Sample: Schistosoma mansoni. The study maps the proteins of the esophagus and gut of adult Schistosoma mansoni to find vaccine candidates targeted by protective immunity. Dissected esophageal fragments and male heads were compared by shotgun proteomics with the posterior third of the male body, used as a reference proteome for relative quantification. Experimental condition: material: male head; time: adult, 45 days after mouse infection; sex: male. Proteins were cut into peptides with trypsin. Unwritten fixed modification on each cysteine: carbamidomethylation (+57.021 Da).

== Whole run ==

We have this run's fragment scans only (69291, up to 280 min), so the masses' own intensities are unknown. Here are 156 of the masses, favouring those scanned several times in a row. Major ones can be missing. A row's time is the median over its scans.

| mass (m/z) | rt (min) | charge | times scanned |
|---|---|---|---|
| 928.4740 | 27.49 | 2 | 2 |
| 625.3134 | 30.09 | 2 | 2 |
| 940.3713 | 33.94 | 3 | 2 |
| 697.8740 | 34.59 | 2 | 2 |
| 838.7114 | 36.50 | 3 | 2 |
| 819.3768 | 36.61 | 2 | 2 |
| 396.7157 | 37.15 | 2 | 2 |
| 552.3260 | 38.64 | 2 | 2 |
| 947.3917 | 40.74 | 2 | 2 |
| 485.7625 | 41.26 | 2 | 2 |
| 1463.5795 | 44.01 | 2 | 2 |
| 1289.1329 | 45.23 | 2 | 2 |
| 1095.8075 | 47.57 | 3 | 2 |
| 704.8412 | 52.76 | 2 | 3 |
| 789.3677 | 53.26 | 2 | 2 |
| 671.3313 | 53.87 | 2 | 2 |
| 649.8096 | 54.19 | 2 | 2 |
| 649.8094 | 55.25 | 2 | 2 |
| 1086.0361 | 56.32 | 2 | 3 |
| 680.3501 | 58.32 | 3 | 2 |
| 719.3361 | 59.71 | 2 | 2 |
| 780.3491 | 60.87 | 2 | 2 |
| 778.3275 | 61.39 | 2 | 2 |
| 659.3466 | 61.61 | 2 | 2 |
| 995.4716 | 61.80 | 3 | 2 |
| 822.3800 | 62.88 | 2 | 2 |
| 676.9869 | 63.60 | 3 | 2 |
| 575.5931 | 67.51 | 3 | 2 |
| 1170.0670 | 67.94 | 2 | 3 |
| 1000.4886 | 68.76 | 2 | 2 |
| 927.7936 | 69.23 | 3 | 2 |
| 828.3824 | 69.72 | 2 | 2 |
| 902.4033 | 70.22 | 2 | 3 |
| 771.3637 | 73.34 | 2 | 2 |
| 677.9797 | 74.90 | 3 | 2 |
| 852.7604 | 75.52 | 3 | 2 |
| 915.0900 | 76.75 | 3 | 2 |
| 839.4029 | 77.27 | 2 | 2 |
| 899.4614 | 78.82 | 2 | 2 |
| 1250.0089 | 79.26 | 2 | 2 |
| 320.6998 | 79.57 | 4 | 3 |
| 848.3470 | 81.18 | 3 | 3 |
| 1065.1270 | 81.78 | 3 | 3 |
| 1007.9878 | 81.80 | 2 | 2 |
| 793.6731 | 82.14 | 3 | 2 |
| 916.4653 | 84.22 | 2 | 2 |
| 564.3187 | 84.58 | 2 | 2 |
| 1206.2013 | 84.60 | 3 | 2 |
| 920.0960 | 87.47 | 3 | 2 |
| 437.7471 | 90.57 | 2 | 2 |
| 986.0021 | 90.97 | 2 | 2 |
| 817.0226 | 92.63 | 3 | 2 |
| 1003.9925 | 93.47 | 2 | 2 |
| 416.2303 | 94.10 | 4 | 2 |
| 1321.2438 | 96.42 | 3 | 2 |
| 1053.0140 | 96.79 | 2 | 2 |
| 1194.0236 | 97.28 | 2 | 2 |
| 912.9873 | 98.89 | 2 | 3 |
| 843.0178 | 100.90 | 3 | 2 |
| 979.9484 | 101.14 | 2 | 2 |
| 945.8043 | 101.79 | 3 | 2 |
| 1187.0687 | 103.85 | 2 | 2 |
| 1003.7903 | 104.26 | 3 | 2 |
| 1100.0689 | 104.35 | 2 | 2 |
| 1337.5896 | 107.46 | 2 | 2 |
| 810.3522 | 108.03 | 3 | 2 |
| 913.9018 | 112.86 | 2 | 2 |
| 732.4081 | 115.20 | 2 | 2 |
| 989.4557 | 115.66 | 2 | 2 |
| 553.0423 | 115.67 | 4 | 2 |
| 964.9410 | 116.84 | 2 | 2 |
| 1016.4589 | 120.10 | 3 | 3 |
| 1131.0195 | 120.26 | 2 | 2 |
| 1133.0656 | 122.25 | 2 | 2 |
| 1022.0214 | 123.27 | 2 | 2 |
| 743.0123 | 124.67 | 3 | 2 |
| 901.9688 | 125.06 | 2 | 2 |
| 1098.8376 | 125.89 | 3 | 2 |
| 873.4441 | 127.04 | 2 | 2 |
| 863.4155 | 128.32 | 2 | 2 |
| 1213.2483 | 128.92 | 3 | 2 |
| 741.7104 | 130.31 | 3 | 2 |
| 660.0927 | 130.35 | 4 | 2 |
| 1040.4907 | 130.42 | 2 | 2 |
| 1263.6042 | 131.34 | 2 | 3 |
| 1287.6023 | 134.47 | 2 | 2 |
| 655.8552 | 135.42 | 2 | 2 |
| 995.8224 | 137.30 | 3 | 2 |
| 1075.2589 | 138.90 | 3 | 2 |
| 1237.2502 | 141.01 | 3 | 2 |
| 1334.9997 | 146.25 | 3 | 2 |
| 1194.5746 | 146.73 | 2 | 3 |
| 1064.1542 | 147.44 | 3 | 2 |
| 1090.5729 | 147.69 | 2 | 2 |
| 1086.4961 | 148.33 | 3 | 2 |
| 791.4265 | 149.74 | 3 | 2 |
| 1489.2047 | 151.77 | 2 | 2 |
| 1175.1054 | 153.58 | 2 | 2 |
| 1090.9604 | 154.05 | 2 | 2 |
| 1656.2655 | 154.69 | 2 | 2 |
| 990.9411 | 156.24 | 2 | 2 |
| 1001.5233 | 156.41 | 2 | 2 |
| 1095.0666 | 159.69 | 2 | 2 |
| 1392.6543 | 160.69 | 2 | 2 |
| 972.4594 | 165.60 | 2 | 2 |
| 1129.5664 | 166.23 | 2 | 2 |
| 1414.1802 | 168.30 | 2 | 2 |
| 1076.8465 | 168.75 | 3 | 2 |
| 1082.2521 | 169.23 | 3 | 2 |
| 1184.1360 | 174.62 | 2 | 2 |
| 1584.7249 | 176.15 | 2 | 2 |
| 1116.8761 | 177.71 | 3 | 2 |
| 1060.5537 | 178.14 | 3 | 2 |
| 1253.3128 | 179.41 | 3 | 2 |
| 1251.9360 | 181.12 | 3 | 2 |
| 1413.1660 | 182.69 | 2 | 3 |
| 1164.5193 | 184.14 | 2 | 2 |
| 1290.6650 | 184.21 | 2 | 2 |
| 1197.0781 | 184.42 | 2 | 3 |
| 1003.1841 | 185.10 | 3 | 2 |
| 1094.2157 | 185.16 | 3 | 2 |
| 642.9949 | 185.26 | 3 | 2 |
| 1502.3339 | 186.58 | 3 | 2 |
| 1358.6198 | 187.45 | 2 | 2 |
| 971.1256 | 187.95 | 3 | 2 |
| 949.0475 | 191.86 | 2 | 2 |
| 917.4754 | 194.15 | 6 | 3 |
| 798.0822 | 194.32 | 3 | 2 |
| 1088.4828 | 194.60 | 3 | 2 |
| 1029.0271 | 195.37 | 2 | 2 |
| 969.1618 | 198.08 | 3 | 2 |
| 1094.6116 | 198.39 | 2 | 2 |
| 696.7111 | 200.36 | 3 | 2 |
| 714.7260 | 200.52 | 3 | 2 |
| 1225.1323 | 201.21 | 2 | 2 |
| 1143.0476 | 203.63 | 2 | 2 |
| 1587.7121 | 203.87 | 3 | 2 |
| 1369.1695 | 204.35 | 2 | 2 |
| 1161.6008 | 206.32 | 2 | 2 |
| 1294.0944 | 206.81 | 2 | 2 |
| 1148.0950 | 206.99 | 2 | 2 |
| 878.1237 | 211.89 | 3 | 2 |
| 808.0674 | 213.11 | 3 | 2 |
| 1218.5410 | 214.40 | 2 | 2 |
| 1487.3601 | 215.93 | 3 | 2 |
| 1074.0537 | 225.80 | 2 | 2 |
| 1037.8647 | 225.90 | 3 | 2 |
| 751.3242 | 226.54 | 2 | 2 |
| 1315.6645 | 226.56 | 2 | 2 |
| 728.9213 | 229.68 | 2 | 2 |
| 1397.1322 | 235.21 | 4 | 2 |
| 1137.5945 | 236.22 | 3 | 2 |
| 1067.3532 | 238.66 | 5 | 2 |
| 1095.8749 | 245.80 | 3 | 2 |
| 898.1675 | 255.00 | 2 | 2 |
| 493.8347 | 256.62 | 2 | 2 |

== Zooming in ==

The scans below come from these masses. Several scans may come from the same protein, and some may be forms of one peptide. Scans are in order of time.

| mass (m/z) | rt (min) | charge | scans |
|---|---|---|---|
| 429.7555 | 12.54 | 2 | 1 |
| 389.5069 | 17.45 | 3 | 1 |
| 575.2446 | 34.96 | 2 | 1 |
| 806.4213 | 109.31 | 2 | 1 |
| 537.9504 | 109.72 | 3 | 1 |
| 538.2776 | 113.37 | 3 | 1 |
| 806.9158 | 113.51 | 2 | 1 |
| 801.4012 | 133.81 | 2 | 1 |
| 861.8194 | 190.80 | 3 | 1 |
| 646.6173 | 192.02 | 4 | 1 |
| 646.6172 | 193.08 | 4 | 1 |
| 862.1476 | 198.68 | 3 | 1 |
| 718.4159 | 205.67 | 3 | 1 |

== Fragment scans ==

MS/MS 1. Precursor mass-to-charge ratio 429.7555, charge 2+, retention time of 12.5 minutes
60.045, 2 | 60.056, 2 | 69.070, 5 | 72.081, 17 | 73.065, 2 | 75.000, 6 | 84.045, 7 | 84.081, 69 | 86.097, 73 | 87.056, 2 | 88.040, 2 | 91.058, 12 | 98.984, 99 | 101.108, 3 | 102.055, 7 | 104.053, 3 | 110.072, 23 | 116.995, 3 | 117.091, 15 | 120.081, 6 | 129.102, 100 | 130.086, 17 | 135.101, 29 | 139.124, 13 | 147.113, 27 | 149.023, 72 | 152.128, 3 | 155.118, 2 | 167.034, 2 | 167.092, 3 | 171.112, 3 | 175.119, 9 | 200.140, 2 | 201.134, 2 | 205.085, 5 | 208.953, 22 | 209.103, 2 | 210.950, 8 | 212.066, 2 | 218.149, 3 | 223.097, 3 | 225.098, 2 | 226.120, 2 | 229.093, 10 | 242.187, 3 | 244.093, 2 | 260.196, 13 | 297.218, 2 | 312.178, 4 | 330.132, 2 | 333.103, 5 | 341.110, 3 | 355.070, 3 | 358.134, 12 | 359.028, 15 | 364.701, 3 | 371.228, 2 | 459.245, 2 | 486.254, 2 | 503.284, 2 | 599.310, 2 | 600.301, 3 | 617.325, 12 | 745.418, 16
Best hit: IKNNELK (99%)
Protein: Fimbrin, putative (A0A3Q0KEJ8)
Fragment annotation: 84.045 immonium E-H2O | 84.081 immonium K-NH3 | 86.097 immonium L/I | 87.056 immonium N | 101.108 immonium K | 102.055 immonium E | 129.102 y1-H2O | 130.086 y1-NH3 | 147.113 y1 | 242.187 b2 | 260.196 y2 | 358.134 int(NNE) | 364.701 y6-NH3^2+ | 371.228 y3-H2O | 486.254 y4-NH3 | 503.284 y4 | 599.310 b5 | 600.301 y5-NH3 | 617.325 y5 | 745.418 y6

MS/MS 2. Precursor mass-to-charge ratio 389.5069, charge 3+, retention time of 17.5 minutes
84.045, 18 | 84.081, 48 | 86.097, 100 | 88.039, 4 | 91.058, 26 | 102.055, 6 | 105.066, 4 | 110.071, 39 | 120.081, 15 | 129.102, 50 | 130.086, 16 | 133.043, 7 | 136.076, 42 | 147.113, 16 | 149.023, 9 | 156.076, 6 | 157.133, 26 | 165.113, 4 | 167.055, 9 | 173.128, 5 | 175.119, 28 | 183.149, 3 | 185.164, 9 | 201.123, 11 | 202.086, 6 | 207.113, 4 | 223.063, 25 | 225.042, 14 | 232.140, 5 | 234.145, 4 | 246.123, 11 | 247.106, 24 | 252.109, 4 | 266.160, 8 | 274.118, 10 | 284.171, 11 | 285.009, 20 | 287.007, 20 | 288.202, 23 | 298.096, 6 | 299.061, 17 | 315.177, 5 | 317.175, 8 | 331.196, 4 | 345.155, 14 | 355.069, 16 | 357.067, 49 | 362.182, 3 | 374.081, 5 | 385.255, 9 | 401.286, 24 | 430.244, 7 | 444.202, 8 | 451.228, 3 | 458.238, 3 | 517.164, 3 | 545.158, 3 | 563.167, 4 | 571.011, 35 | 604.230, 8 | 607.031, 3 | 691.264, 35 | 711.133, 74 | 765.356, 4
Best hit: QYAISCCHK (99%)
Protein: Fimbrin, putative (A0A3Q0KEJ8)
Fragment annotation: 84.045 immonium Q-NH3 | 84.081 immonium K-NH3 | 86.097 immonium L/I | 110.071 immonium H | 129.102 y1-H2O | 130.086 y1-NH3 | 133.043 immonium C(cam) | 136.076 immonium Y | 147.113 y1 | 266.160 y2-H2O | 274.118 b2-H2O | 284.171 y2 | 345.155 b3-H2O | 444.202 y3 | 458.238 b4-H2O | 545.158 int(SCCH) | 604.230 y4 | 691.264 y5

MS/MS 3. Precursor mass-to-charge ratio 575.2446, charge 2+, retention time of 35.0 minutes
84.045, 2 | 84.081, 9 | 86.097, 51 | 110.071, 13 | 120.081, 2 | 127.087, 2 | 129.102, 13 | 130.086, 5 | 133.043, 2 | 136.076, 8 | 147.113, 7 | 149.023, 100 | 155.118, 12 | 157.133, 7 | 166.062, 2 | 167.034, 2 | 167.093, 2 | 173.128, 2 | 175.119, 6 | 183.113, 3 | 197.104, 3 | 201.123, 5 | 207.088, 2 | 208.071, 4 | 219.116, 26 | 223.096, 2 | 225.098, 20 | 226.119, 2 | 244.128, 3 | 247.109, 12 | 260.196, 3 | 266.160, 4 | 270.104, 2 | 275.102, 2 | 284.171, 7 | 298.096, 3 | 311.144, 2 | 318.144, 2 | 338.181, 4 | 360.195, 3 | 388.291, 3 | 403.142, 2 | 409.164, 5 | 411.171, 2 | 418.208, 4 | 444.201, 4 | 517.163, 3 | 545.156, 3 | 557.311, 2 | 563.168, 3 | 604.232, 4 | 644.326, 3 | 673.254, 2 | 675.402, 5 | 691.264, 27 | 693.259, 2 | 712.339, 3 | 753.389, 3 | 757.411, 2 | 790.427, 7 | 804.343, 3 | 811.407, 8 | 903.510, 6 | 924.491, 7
Against scan 2, the neutral mass is about 17.02 Da lighter. Shared peaks include that scan's y1, y2, y3, y4 and y5.
Best hit: [Gln->pyro-Glu]-QYAISCCHK (99%)
Protein: Fimbrin, putative (A0A3Q0KEJ8)
Fragment annotation: 84.045 a1 | 84.081 immonium K-NH3 | 86.097 immonium L/I | 110.071 immonium H | 129.102 y1-H2O | 130.086 y1-NH3 | 133.043 immonium C(cam) | 136.076 immonium Y | 147.113 y1 | 247.109 a2 | 266.160 y2-H2O | 275.102 b2 | 284.171 y2 | 318.144 a3 | 444.201 y3 | 545.156 int(SCCH) | 604.232 y4 | 673.254 y5-H2O | 691.264 y5 | 804.343 y6
Likely co-fragmented peptide: M[Oxidation]VLDTADKLK (2+, m/z 575.31): 260.196 y2 | 360.195 b3 | 388.291 y3 | 675.402 y6 | 790.427 y7 | 903.510 y8

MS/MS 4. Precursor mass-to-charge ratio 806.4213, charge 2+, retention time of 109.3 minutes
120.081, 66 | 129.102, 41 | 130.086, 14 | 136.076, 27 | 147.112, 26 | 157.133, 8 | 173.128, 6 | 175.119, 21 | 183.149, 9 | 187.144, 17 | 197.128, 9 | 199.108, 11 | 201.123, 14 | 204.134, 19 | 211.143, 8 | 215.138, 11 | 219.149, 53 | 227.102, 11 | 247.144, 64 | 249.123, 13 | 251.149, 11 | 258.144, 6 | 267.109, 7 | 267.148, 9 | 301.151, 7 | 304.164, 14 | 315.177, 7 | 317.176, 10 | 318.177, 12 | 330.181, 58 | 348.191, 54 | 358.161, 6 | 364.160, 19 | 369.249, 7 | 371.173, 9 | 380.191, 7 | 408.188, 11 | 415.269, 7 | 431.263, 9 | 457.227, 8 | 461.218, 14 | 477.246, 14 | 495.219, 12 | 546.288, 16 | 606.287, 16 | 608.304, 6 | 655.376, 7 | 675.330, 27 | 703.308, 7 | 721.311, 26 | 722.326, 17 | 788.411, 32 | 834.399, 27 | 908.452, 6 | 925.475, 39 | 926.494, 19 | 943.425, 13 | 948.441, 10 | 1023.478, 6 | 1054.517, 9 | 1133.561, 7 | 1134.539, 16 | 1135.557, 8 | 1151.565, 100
Best hit: VFTLPEHLEDLNGK (99%)
Protein: Fimbrin, putative (A0A3Q0KEJ8)
Fragment annotation: 120.081 immonium F | 129.102 y1-H2O | 130.086 y1-NH3 | 147.112 y1 | 183.149 int(LP-CO) | 187.144 int(TL-CO) | 197.128 int(TL-H2O) | 199.108 int(PE-CO) | 204.134 y2 | 211.143 int(LP) | 215.138 int(TL) | 219.149 a2 | 227.102 int(PE) | 247.144 b2 | 249.123 int(FT) | 251.149 int(HL) | 267.109 int(EH) | 301.151 y3-NH3 | 318.177 y3 | 330.181 b3-H2O | 348.191 b3 | 358.161 int(LED) | 364.160 int(PEH) | 380.191 int(EHL) | 431.263 y4 | 477.246 int(LPEH) | 495.219 int(HLED) | 546.288 y5 | 606.287 int(PEHLE) | 675.330 y6 | 721.311 int(PEHLED) | 788.411 y7 | 908.452 y8-NH3 | 925.475 y8 | 1054.517 y9 | 1133.561 y10-H2O | 1134.539 y10-NH3 | 1151.565 y10

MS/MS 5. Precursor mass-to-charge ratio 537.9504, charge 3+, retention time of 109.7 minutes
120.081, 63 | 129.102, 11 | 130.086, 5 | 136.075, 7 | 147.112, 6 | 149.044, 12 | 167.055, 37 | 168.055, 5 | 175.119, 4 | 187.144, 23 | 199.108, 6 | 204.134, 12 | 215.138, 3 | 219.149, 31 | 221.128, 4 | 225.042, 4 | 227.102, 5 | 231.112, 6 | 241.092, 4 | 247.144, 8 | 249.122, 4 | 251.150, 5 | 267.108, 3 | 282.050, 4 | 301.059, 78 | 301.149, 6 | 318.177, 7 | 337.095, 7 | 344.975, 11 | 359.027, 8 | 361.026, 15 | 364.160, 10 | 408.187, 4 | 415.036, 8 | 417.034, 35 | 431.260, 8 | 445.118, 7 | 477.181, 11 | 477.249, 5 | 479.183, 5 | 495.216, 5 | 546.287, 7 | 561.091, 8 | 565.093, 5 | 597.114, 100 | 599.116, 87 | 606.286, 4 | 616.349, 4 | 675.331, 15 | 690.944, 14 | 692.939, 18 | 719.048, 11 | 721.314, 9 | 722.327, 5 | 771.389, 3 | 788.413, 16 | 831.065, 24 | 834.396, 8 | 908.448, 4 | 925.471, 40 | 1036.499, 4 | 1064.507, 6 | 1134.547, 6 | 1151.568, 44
The same neutral mass as scan 4, at another charge and at about the same time. Recurring here: that scan's y2, y3, y4, y5, y6, y7, y8 and y10.
Best hit: VFTLPEHLEDLNGK (99%)
Protein: Fimbrin, putative (A0A3Q0KEJ8)
Fragment annotation: 120.081 immonium F | 129.102 y1-H2O | 130.086 y1-NH3 | 147.112 y1 | 204.134 y2 | 219.149 a2 | 247.144 b2 | 301.149 y3-NH3 | 318.177 y3 | 364.160 int(PEH) | 431.260 y4 | 495.216 int(HLED) | 546.287 y5 | 606.286 int(PEHLE) | 675.331 y6 | 721.314 int(PEHLED) | 771.389 y7-NH3 | 788.413 y7 | 908.448 y8-NH3 | 925.471 y8 | 1036.499 y9-H2O | 1134.547 y10-NH3 | 1151.568 y10

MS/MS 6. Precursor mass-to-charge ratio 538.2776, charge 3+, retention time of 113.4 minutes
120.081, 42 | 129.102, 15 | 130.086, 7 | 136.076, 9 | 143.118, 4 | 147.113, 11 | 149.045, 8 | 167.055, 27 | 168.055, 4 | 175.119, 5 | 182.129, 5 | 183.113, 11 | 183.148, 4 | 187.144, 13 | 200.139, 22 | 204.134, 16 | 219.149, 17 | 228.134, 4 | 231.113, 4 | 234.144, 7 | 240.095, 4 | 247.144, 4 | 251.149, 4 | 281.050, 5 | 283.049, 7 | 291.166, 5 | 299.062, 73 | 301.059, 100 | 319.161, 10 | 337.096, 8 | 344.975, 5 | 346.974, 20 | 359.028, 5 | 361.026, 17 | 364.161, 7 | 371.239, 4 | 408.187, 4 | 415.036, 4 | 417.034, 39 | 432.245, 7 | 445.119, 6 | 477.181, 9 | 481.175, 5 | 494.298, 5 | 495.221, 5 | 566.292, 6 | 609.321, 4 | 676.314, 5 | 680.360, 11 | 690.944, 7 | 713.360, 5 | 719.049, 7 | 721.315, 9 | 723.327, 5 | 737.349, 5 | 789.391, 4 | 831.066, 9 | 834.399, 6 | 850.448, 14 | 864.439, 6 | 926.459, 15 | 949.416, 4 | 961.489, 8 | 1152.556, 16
Relative to scan 5, this peptide measures about 0.98 Da heavier. Shared peaks include that scan's b2, y1 and y2. Shifted by that mass: scan 5's y3 to 319.161, y4 to 432.245, y6 to 676.314, y7 to 789.391, y8 to 926.459.
Best hit: VFTLPEHLEDLN[Deamidated]GK (99%)
Protein: Fimbrin, putative (A0A3Q0KEJ8)
Fragment annotation: 120.081 immonium F | 129.102 y1-H2O | 130.086 y1-NH3 | 147.113 y1 | 204.134 y2 | 219.149 a2 | 247.144 b2 | 319.161 y3 | 364.161 int(PEH) | 432.245 y4 | 495.221 int(HLED) | 676.314 y6 | 721.315 int(PEHLED) | 789.391 y7 | 926.459 y8 | 1152.556 y10

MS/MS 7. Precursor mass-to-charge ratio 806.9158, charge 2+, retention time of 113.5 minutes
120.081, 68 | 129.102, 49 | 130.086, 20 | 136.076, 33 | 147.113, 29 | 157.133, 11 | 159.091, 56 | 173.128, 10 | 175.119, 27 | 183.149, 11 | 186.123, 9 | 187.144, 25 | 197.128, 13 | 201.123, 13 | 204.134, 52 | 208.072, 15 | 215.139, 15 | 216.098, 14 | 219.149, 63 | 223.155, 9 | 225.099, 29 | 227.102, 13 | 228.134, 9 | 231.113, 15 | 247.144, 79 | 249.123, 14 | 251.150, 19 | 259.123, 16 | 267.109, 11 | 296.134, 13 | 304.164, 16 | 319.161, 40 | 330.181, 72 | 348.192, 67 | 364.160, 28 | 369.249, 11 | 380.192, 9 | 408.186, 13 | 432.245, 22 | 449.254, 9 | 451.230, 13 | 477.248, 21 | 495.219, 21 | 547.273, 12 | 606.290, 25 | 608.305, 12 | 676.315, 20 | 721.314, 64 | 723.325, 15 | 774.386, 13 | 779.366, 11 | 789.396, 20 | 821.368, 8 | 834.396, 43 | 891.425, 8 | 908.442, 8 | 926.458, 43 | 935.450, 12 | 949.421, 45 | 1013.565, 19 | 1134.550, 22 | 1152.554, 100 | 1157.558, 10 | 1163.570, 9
The same neutral mass as scan 6, in a different charge state and at about the same time. Recurring here: that scan's y1, y2, y3, y4, y6, y7, y8 and y10.
Best hit: VFTLPEHLEDLN[Deamidated]GK (99%)
Protein: Fimbrin, putative (A0A3Q0KEJ8)
Fragment annotation: 120.081 immonium F | 129.102 y1-H2O | 130.086 y1-NH3 | 147.113 y1 | 186.123 y2-H2O | 187.144 int(TL-CO) | 197.128 int(TL-H2O) | 204.134 y2 | 215.139 int(TL) | 219.149 a2 | 223.155 int(HL-CO) | 227.102 int(PE) | 231.113 int(FT-H2O) | 247.144 b2 | 249.123 int(FT) | 251.150 int(HL) | 267.109 int(EH) | 319.161 y3 | 330.181 b3-H2O | 348.192 b3 | 364.160 int(PEH) | 380.192 int(EHL) | 432.245 y4 | 477.248 int(LPEH) | 495.219 int(HLED) | 547.273 y5 | 606.290 int(PEHLE) | 676.315 y6 | 721.314 int(PEHLED) | 789.396 y7 | 908.442 y8-H2O | 926.458 y8 | 1134.550 y10-H2O | 1152.554 y10 | 1163.570 b10-H2O

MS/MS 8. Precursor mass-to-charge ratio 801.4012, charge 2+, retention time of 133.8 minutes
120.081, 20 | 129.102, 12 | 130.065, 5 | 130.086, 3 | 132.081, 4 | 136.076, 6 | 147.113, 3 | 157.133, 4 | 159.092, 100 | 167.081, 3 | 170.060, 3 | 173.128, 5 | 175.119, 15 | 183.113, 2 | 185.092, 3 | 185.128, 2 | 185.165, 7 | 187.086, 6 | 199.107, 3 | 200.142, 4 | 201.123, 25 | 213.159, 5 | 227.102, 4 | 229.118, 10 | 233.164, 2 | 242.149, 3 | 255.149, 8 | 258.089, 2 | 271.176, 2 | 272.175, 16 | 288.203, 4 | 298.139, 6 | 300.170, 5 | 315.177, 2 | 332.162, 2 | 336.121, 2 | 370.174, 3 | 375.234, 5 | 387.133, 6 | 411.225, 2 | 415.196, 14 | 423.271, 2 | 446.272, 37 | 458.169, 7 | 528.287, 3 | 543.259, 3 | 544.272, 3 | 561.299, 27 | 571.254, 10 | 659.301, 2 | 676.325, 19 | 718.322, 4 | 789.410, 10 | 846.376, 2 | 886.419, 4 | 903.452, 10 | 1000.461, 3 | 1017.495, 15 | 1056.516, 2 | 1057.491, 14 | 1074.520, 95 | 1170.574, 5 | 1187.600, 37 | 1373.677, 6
Best hit: DIWLGNNIDDASIR (99%)
Protein: Fimbrin, putative (A0A3Q0KEJ8)
Fragment annotation: 159.092 immonium W | 175.119 y1 | 201.123 a2 | 229.118 b2 | 271.176 y2-NH3 | 272.175 int(IW-CO) | 288.203 y2 | 300.170 int(IW) | 375.234 y3 | 415.196 b3 | 446.272 y4 | 528.287 b4 | 544.272 y5-NH3 | 561.299 y5 | 659.301 y6-NH3 | 676.325 y6 | 789.410 y7 | 886.419 y8-NH3 | 903.452 y8 | 1000.461 y9-NH3 | 1017.495 y9 | 1057.491 y10-NH3 | 1074.520 y10 | 1170.574 y11-NH3 | 1187.600 y11 | 1373.677 y12

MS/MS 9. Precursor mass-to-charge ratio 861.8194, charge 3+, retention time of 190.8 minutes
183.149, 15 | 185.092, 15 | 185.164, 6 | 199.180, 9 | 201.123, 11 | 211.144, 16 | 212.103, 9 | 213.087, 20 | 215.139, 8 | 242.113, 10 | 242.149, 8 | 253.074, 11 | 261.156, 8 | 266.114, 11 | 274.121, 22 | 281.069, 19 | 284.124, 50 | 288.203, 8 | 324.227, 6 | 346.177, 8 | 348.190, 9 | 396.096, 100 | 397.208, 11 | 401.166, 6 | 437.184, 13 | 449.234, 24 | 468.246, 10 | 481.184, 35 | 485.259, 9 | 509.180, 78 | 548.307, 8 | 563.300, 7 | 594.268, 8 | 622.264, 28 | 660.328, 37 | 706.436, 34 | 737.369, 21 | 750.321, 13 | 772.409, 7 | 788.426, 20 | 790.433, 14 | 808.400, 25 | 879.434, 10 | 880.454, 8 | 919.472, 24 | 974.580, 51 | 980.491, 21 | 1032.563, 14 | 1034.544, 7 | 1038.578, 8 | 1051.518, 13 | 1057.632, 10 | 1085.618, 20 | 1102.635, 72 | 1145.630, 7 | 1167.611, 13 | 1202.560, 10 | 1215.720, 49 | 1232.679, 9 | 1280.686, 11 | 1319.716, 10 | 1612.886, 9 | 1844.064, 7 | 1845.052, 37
Best hit: DPALATGIPILQLLEHIKPNSTNK (99%)
Protein: Fimbrin, putative (A0A3Q0KEJ8)
Fragment annotation: 185.092 a2 | 213.087 b2 | 261.156 y2 | 266.114 b3-H2O | 284.124 b3 | 324.227 int(IPI) | 397.208 b4 | 449.234 y4 | 468.246 b5 | 660.328 y6 | 788.426 y7 | 1038.578 y9 | 1085.618 y20-NH3^2+ | 1167.611 y10 | 1280.686 y11 | 1845.052 y16

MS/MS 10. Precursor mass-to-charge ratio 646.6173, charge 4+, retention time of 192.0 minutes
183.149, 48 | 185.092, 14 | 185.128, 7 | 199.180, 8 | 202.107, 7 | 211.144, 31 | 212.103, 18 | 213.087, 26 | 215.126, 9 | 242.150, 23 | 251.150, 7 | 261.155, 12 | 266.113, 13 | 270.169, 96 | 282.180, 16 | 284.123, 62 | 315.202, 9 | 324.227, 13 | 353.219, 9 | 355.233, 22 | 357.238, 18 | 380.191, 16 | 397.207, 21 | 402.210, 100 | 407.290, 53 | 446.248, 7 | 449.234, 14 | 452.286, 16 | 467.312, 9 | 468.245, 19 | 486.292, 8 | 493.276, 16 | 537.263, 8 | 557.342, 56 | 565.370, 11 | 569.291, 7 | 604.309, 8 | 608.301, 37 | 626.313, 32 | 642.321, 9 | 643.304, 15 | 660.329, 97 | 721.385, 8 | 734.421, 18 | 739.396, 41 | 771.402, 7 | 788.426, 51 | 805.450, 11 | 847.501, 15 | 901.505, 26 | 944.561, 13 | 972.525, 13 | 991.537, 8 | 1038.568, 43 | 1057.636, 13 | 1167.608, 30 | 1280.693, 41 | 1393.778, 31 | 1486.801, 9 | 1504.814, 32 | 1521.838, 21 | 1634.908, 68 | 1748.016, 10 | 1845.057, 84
Same neutral mass as scan 9, at another charge. The peaks in common include scan 9's y2, y4, y6, y7, y9, y10, y11 and y16.
Best hit: DPALATGIPILQLLEHIKPNSTNK (99%)
Protein: Fimbrin, putative (A0A3Q0KEJ8)
Fragment annotation: 183.149 int(IP-CO) | 185.092 a2 | 185.128 int(AL) | 211.144 int(IP) | 212.103 int(PN) | 213.087 b2 | 242.150 int(LQ) | 251.150 int(HI) | 261.155 y2 | 266.113 b3-H2O | 282.180 int(PAL) | 284.123 b3 | 324.227 int(IPI) | 353.219 int(PALA) | 355.233 int(ILQ) | 380.191 int(LEH) | 397.207 b4 | 449.234 y4 | 452.286 int(PILQ) | 468.245 b5 | 493.276 int(LLEH) | 565.370 int(PILQL) | 569.291 b6 | 608.301 b7-H2O | 626.313 b7 | 642.321 y6-H2O | 643.304 y6-NH3 | 660.329 y6 | 721.385 b8-H2O | 739.396 b8 | 771.402 y7-NH3 | 788.426 y7 | 901.505 y8 | 1038.568 y9 | 1167.608 y10 | 1280.693 y11 | 1393.778 y12 | 1504.814 y13-NH3 | 1521.838 y13 | 1634.908 y14 | 1748.016 y15 | 1845.057 y16

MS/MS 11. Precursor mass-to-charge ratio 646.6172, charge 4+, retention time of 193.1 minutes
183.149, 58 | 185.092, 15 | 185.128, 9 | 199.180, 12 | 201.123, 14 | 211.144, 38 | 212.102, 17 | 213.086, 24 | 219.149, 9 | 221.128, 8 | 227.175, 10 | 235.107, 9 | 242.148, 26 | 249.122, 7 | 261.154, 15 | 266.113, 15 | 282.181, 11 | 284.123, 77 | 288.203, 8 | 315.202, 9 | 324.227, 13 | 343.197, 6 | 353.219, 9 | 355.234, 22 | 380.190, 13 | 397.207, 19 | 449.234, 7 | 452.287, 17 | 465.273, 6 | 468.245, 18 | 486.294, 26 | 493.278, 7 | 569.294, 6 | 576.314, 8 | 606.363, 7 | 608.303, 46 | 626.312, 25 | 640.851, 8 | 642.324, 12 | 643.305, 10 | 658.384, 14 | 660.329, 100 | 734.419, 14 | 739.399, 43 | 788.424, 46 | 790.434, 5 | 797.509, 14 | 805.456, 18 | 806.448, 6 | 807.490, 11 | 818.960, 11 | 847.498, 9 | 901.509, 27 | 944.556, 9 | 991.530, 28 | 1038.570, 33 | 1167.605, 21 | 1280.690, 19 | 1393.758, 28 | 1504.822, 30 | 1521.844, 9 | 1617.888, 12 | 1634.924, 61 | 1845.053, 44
The same precursor as scan 10. Recurring here: that scan's y7, y8, y9, y10, y11, y13, y14 and y16.
Best hit: DPALATGIPILQLLEHIKPNSTNK (99%)
Protein: Fimbrin, putative (A0A3Q0KEJ8)
Fragment annotation: 183.149 int(IP-CO) | 185.092 a2 | 185.128 int(AL) | 199.180 int(IL-CO) | 211.144 int(IP) | 212.102 int(PN) | 213.086 b2 | 227.175 int(IL) | 242.148 int(LQ) | 261.154 y2 | 266.113 b3-H2O | 282.181 int(PAL) | 284.123 b3 | 324.227 int(IPI) | 343.197 int(LATG) | 353.219 int(PALA) | 355.234 int(ILQ) | 380.190 int(LEH) | 397.207 b4 | 449.234 y4 | 452.287 int(PILQ) | 468.245 b5 | 493.278 int(LLEH) | 569.294 b6 | 608.303 b7-H2O | 626.312 b7 | 640.851 y11^2+ | 642.324 y6-H2O | 643.305 y6-NH3 | 660.329 y6 | 739.399 b8 | 788.424 y7 | 901.509 y8 | 1038.570 y9 | 1167.605 y10 | 1280.690 y11 | 1504.822 y13-NH3 | 1521.844 y13 | 1617.888 y14-NH3 | 1634.924 y14 | 1845.053 y16

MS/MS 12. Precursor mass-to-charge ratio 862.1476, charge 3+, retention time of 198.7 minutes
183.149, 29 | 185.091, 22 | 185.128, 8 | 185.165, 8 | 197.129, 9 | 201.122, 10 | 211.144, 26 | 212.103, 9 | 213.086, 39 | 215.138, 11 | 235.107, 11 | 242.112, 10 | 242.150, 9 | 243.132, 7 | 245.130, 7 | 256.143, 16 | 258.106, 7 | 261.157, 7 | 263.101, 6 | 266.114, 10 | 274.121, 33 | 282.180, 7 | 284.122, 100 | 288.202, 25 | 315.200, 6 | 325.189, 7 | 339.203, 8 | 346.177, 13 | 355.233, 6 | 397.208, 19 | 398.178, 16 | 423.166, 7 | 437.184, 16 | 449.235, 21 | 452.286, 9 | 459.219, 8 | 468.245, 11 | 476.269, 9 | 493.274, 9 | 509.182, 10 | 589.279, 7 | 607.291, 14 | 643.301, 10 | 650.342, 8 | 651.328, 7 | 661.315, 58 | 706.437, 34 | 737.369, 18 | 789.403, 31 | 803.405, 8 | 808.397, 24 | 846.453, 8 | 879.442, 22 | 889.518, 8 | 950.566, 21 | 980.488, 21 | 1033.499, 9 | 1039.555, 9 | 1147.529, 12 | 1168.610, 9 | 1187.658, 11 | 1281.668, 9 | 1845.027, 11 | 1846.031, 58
Compared with scan 10, this peptide measures about 0.98 Da heavier. The peaks in common include that scan's b2, b3, b4, b5, y2 and y4. Moved by the same mass: scan 10's y6 to 661.315, y7 to 789.403, y9 to 1039.555, y10 to 1168.610, y11 to 1281.668.
Best hit: DPALATGIPILQLLEHIKPN[Deamidated]STNK (98%)
Protein: Fimbrin, putative (A0A3Q0KEJ8)
Fragment annotation: 183.149 int(IP-CO) | 185.091 a2 | 185.128 int(AL) | 211.144 int(IP) | 213.086 b2 | 215.138 int(LE-CO) | 242.150 int(LQ) | 243.132 int(LE) | 261.157 y2 | 266.114 b3-H2O | 274.121 y5-NH3^2+ | 282.180 int(PAL) | 284.122 b3 | 355.233 int(ILQ) | 397.208 b4 | 449.235 y4 | 452.286 int(PILQ) | 468.245 b5 | 493.274 int(LLEH) | 643.301 y6-H2O | 661.315 y6 | 789.403 y7 | 889.518 b17-H2O^2+ | 1039.555 y9 | 1168.610 y10 | 1281.668 y11 | 1846.031 y16

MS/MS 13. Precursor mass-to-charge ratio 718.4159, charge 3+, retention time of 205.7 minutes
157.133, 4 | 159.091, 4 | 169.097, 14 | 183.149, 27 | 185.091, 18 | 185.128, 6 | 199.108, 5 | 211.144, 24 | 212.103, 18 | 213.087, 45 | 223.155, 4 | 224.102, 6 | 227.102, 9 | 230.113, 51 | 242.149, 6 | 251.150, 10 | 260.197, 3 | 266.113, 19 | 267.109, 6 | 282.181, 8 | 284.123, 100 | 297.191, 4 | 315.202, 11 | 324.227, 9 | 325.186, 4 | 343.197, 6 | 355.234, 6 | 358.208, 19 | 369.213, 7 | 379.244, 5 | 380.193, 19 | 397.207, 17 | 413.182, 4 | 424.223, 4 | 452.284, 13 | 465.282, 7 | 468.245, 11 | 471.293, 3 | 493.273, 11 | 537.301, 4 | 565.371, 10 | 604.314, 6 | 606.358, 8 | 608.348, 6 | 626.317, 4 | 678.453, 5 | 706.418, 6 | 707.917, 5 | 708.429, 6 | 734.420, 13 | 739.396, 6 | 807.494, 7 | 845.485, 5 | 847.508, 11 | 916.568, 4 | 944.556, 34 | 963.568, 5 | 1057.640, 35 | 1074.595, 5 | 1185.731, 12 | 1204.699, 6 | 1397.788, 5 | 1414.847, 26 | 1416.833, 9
Compared with scan 9, the neutral mass is about 430.21 Da lighter. The peaks in common include scan 9's b2, b3, b4 and b5. Shifted by that mass: scan 9's y6 to 230.113 (y2 here), y7 to 358.208 (y3 here), y16 to 1414.847 (y12 here).
Best hit: DPALATGIPILQLLEHIKPN (99%)
Protein: Fimbrin, putative (A0A3Q0KEJ8)
Fragment annotation: 157.133 int(AL-CO) | 169.097 int(PA) | 183.149 int(IP-CO) | 185.091 a2 | 185.128 int(AL) | 211.144 int(IP) | 212.103 y2-H2O | 213.087 b2 | 223.155 int(HI-CO) | 230.113 y2 | 242.149 int(LQ) | 251.150 int(HI) | 266.113 b3-H2O | 267.109 int(EH) | 282.181 int(PAL) | 284.123 b3 | 324.227 int(IPI) | 343.197 int(LATG) | 355.234 int(ILQ) | 358.208 y3 | 369.213 a4 | 379.244 int(HIK) | 380.193 int(LEH) | 397.207 b4 | 452.284 int(PILQ) | 468.245 b5 | 471.293 y4 | 493.273 int(LLEH) | 537.301 y9-H2O^2+ | 565.371 int(PILQL) | 608.348 y5 | 626.317 b7 | 678.453 int(PILQLL) | 707.917 y12^2+ | 739.396 b8 | 963.568 y8 | 1074.595 y9-NH3 | 1204.699 y10 | 1397.788 y12-NH3 | 1414.847 y12 | 1416.833 b14

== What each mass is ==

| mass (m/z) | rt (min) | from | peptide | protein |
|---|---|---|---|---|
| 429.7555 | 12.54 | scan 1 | IKNNELK | Fimbrin, putative (A0A3Q0KEJ8) |
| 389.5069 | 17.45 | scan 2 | QYAISCCHK | Fimbrin, putative (A0A3Q0KEJ8) |
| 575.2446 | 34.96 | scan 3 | [Gln->pyro-Glu]-QYAISCCHK | Fimbrin, putative (A0A3Q0KEJ8) |
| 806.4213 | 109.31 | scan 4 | VFTLPEHLEDLNGK | Fimbrin, putative (A0A3Q0KEJ8) |
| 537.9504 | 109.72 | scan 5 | VFTLPEHLEDLNGK | Fimbrin, putative (A0A3Q0KEJ8) |
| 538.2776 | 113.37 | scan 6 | VFTLPEHLEDLN[Deamidated]GK | Fimbrin, putative (A0A3Q0KEJ8) |
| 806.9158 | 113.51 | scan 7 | VFTLPEHLEDLN[Deamidated]GK | Fimbrin, putative (A0A3Q0KEJ8) |
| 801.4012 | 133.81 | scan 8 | DIWLGNNIDDASIR | Fimbrin, putative (A0A3Q0KEJ8) |
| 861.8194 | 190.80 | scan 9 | DPALATGIPILQLLEHIKPNSTNK | Fimbrin, putative (A0A3Q0KEJ8) |
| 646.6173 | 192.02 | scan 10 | DPALATGIPILQLLEHIKPNSTNK | Fimbrin, putative (A0A3Q0KEJ8) |
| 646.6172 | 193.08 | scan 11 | DPALATGIPILQLLEHIKPNSTNK | Fimbrin, putative (A0A3Q0KEJ8) |
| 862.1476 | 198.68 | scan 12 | DPALATGIPILQLLEHIKPN[Deamidated]STNK | Fimbrin, putative (A0A3Q0KEJ8) |
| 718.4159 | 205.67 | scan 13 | DPALATGIPILQLLEHIKPN | Fimbrin, putative (A0A3Q0KEJ8) |

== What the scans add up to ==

- Scans 1, 2, 3, 4, 5, 6, 7, 8, 9, 10, 11, 12 and 13: 6 peptides of Fimbrin, putative (A0A3Q0KEJ8). These scans cover residues 540-586, 591-604 and 631-637 of its 651 residues.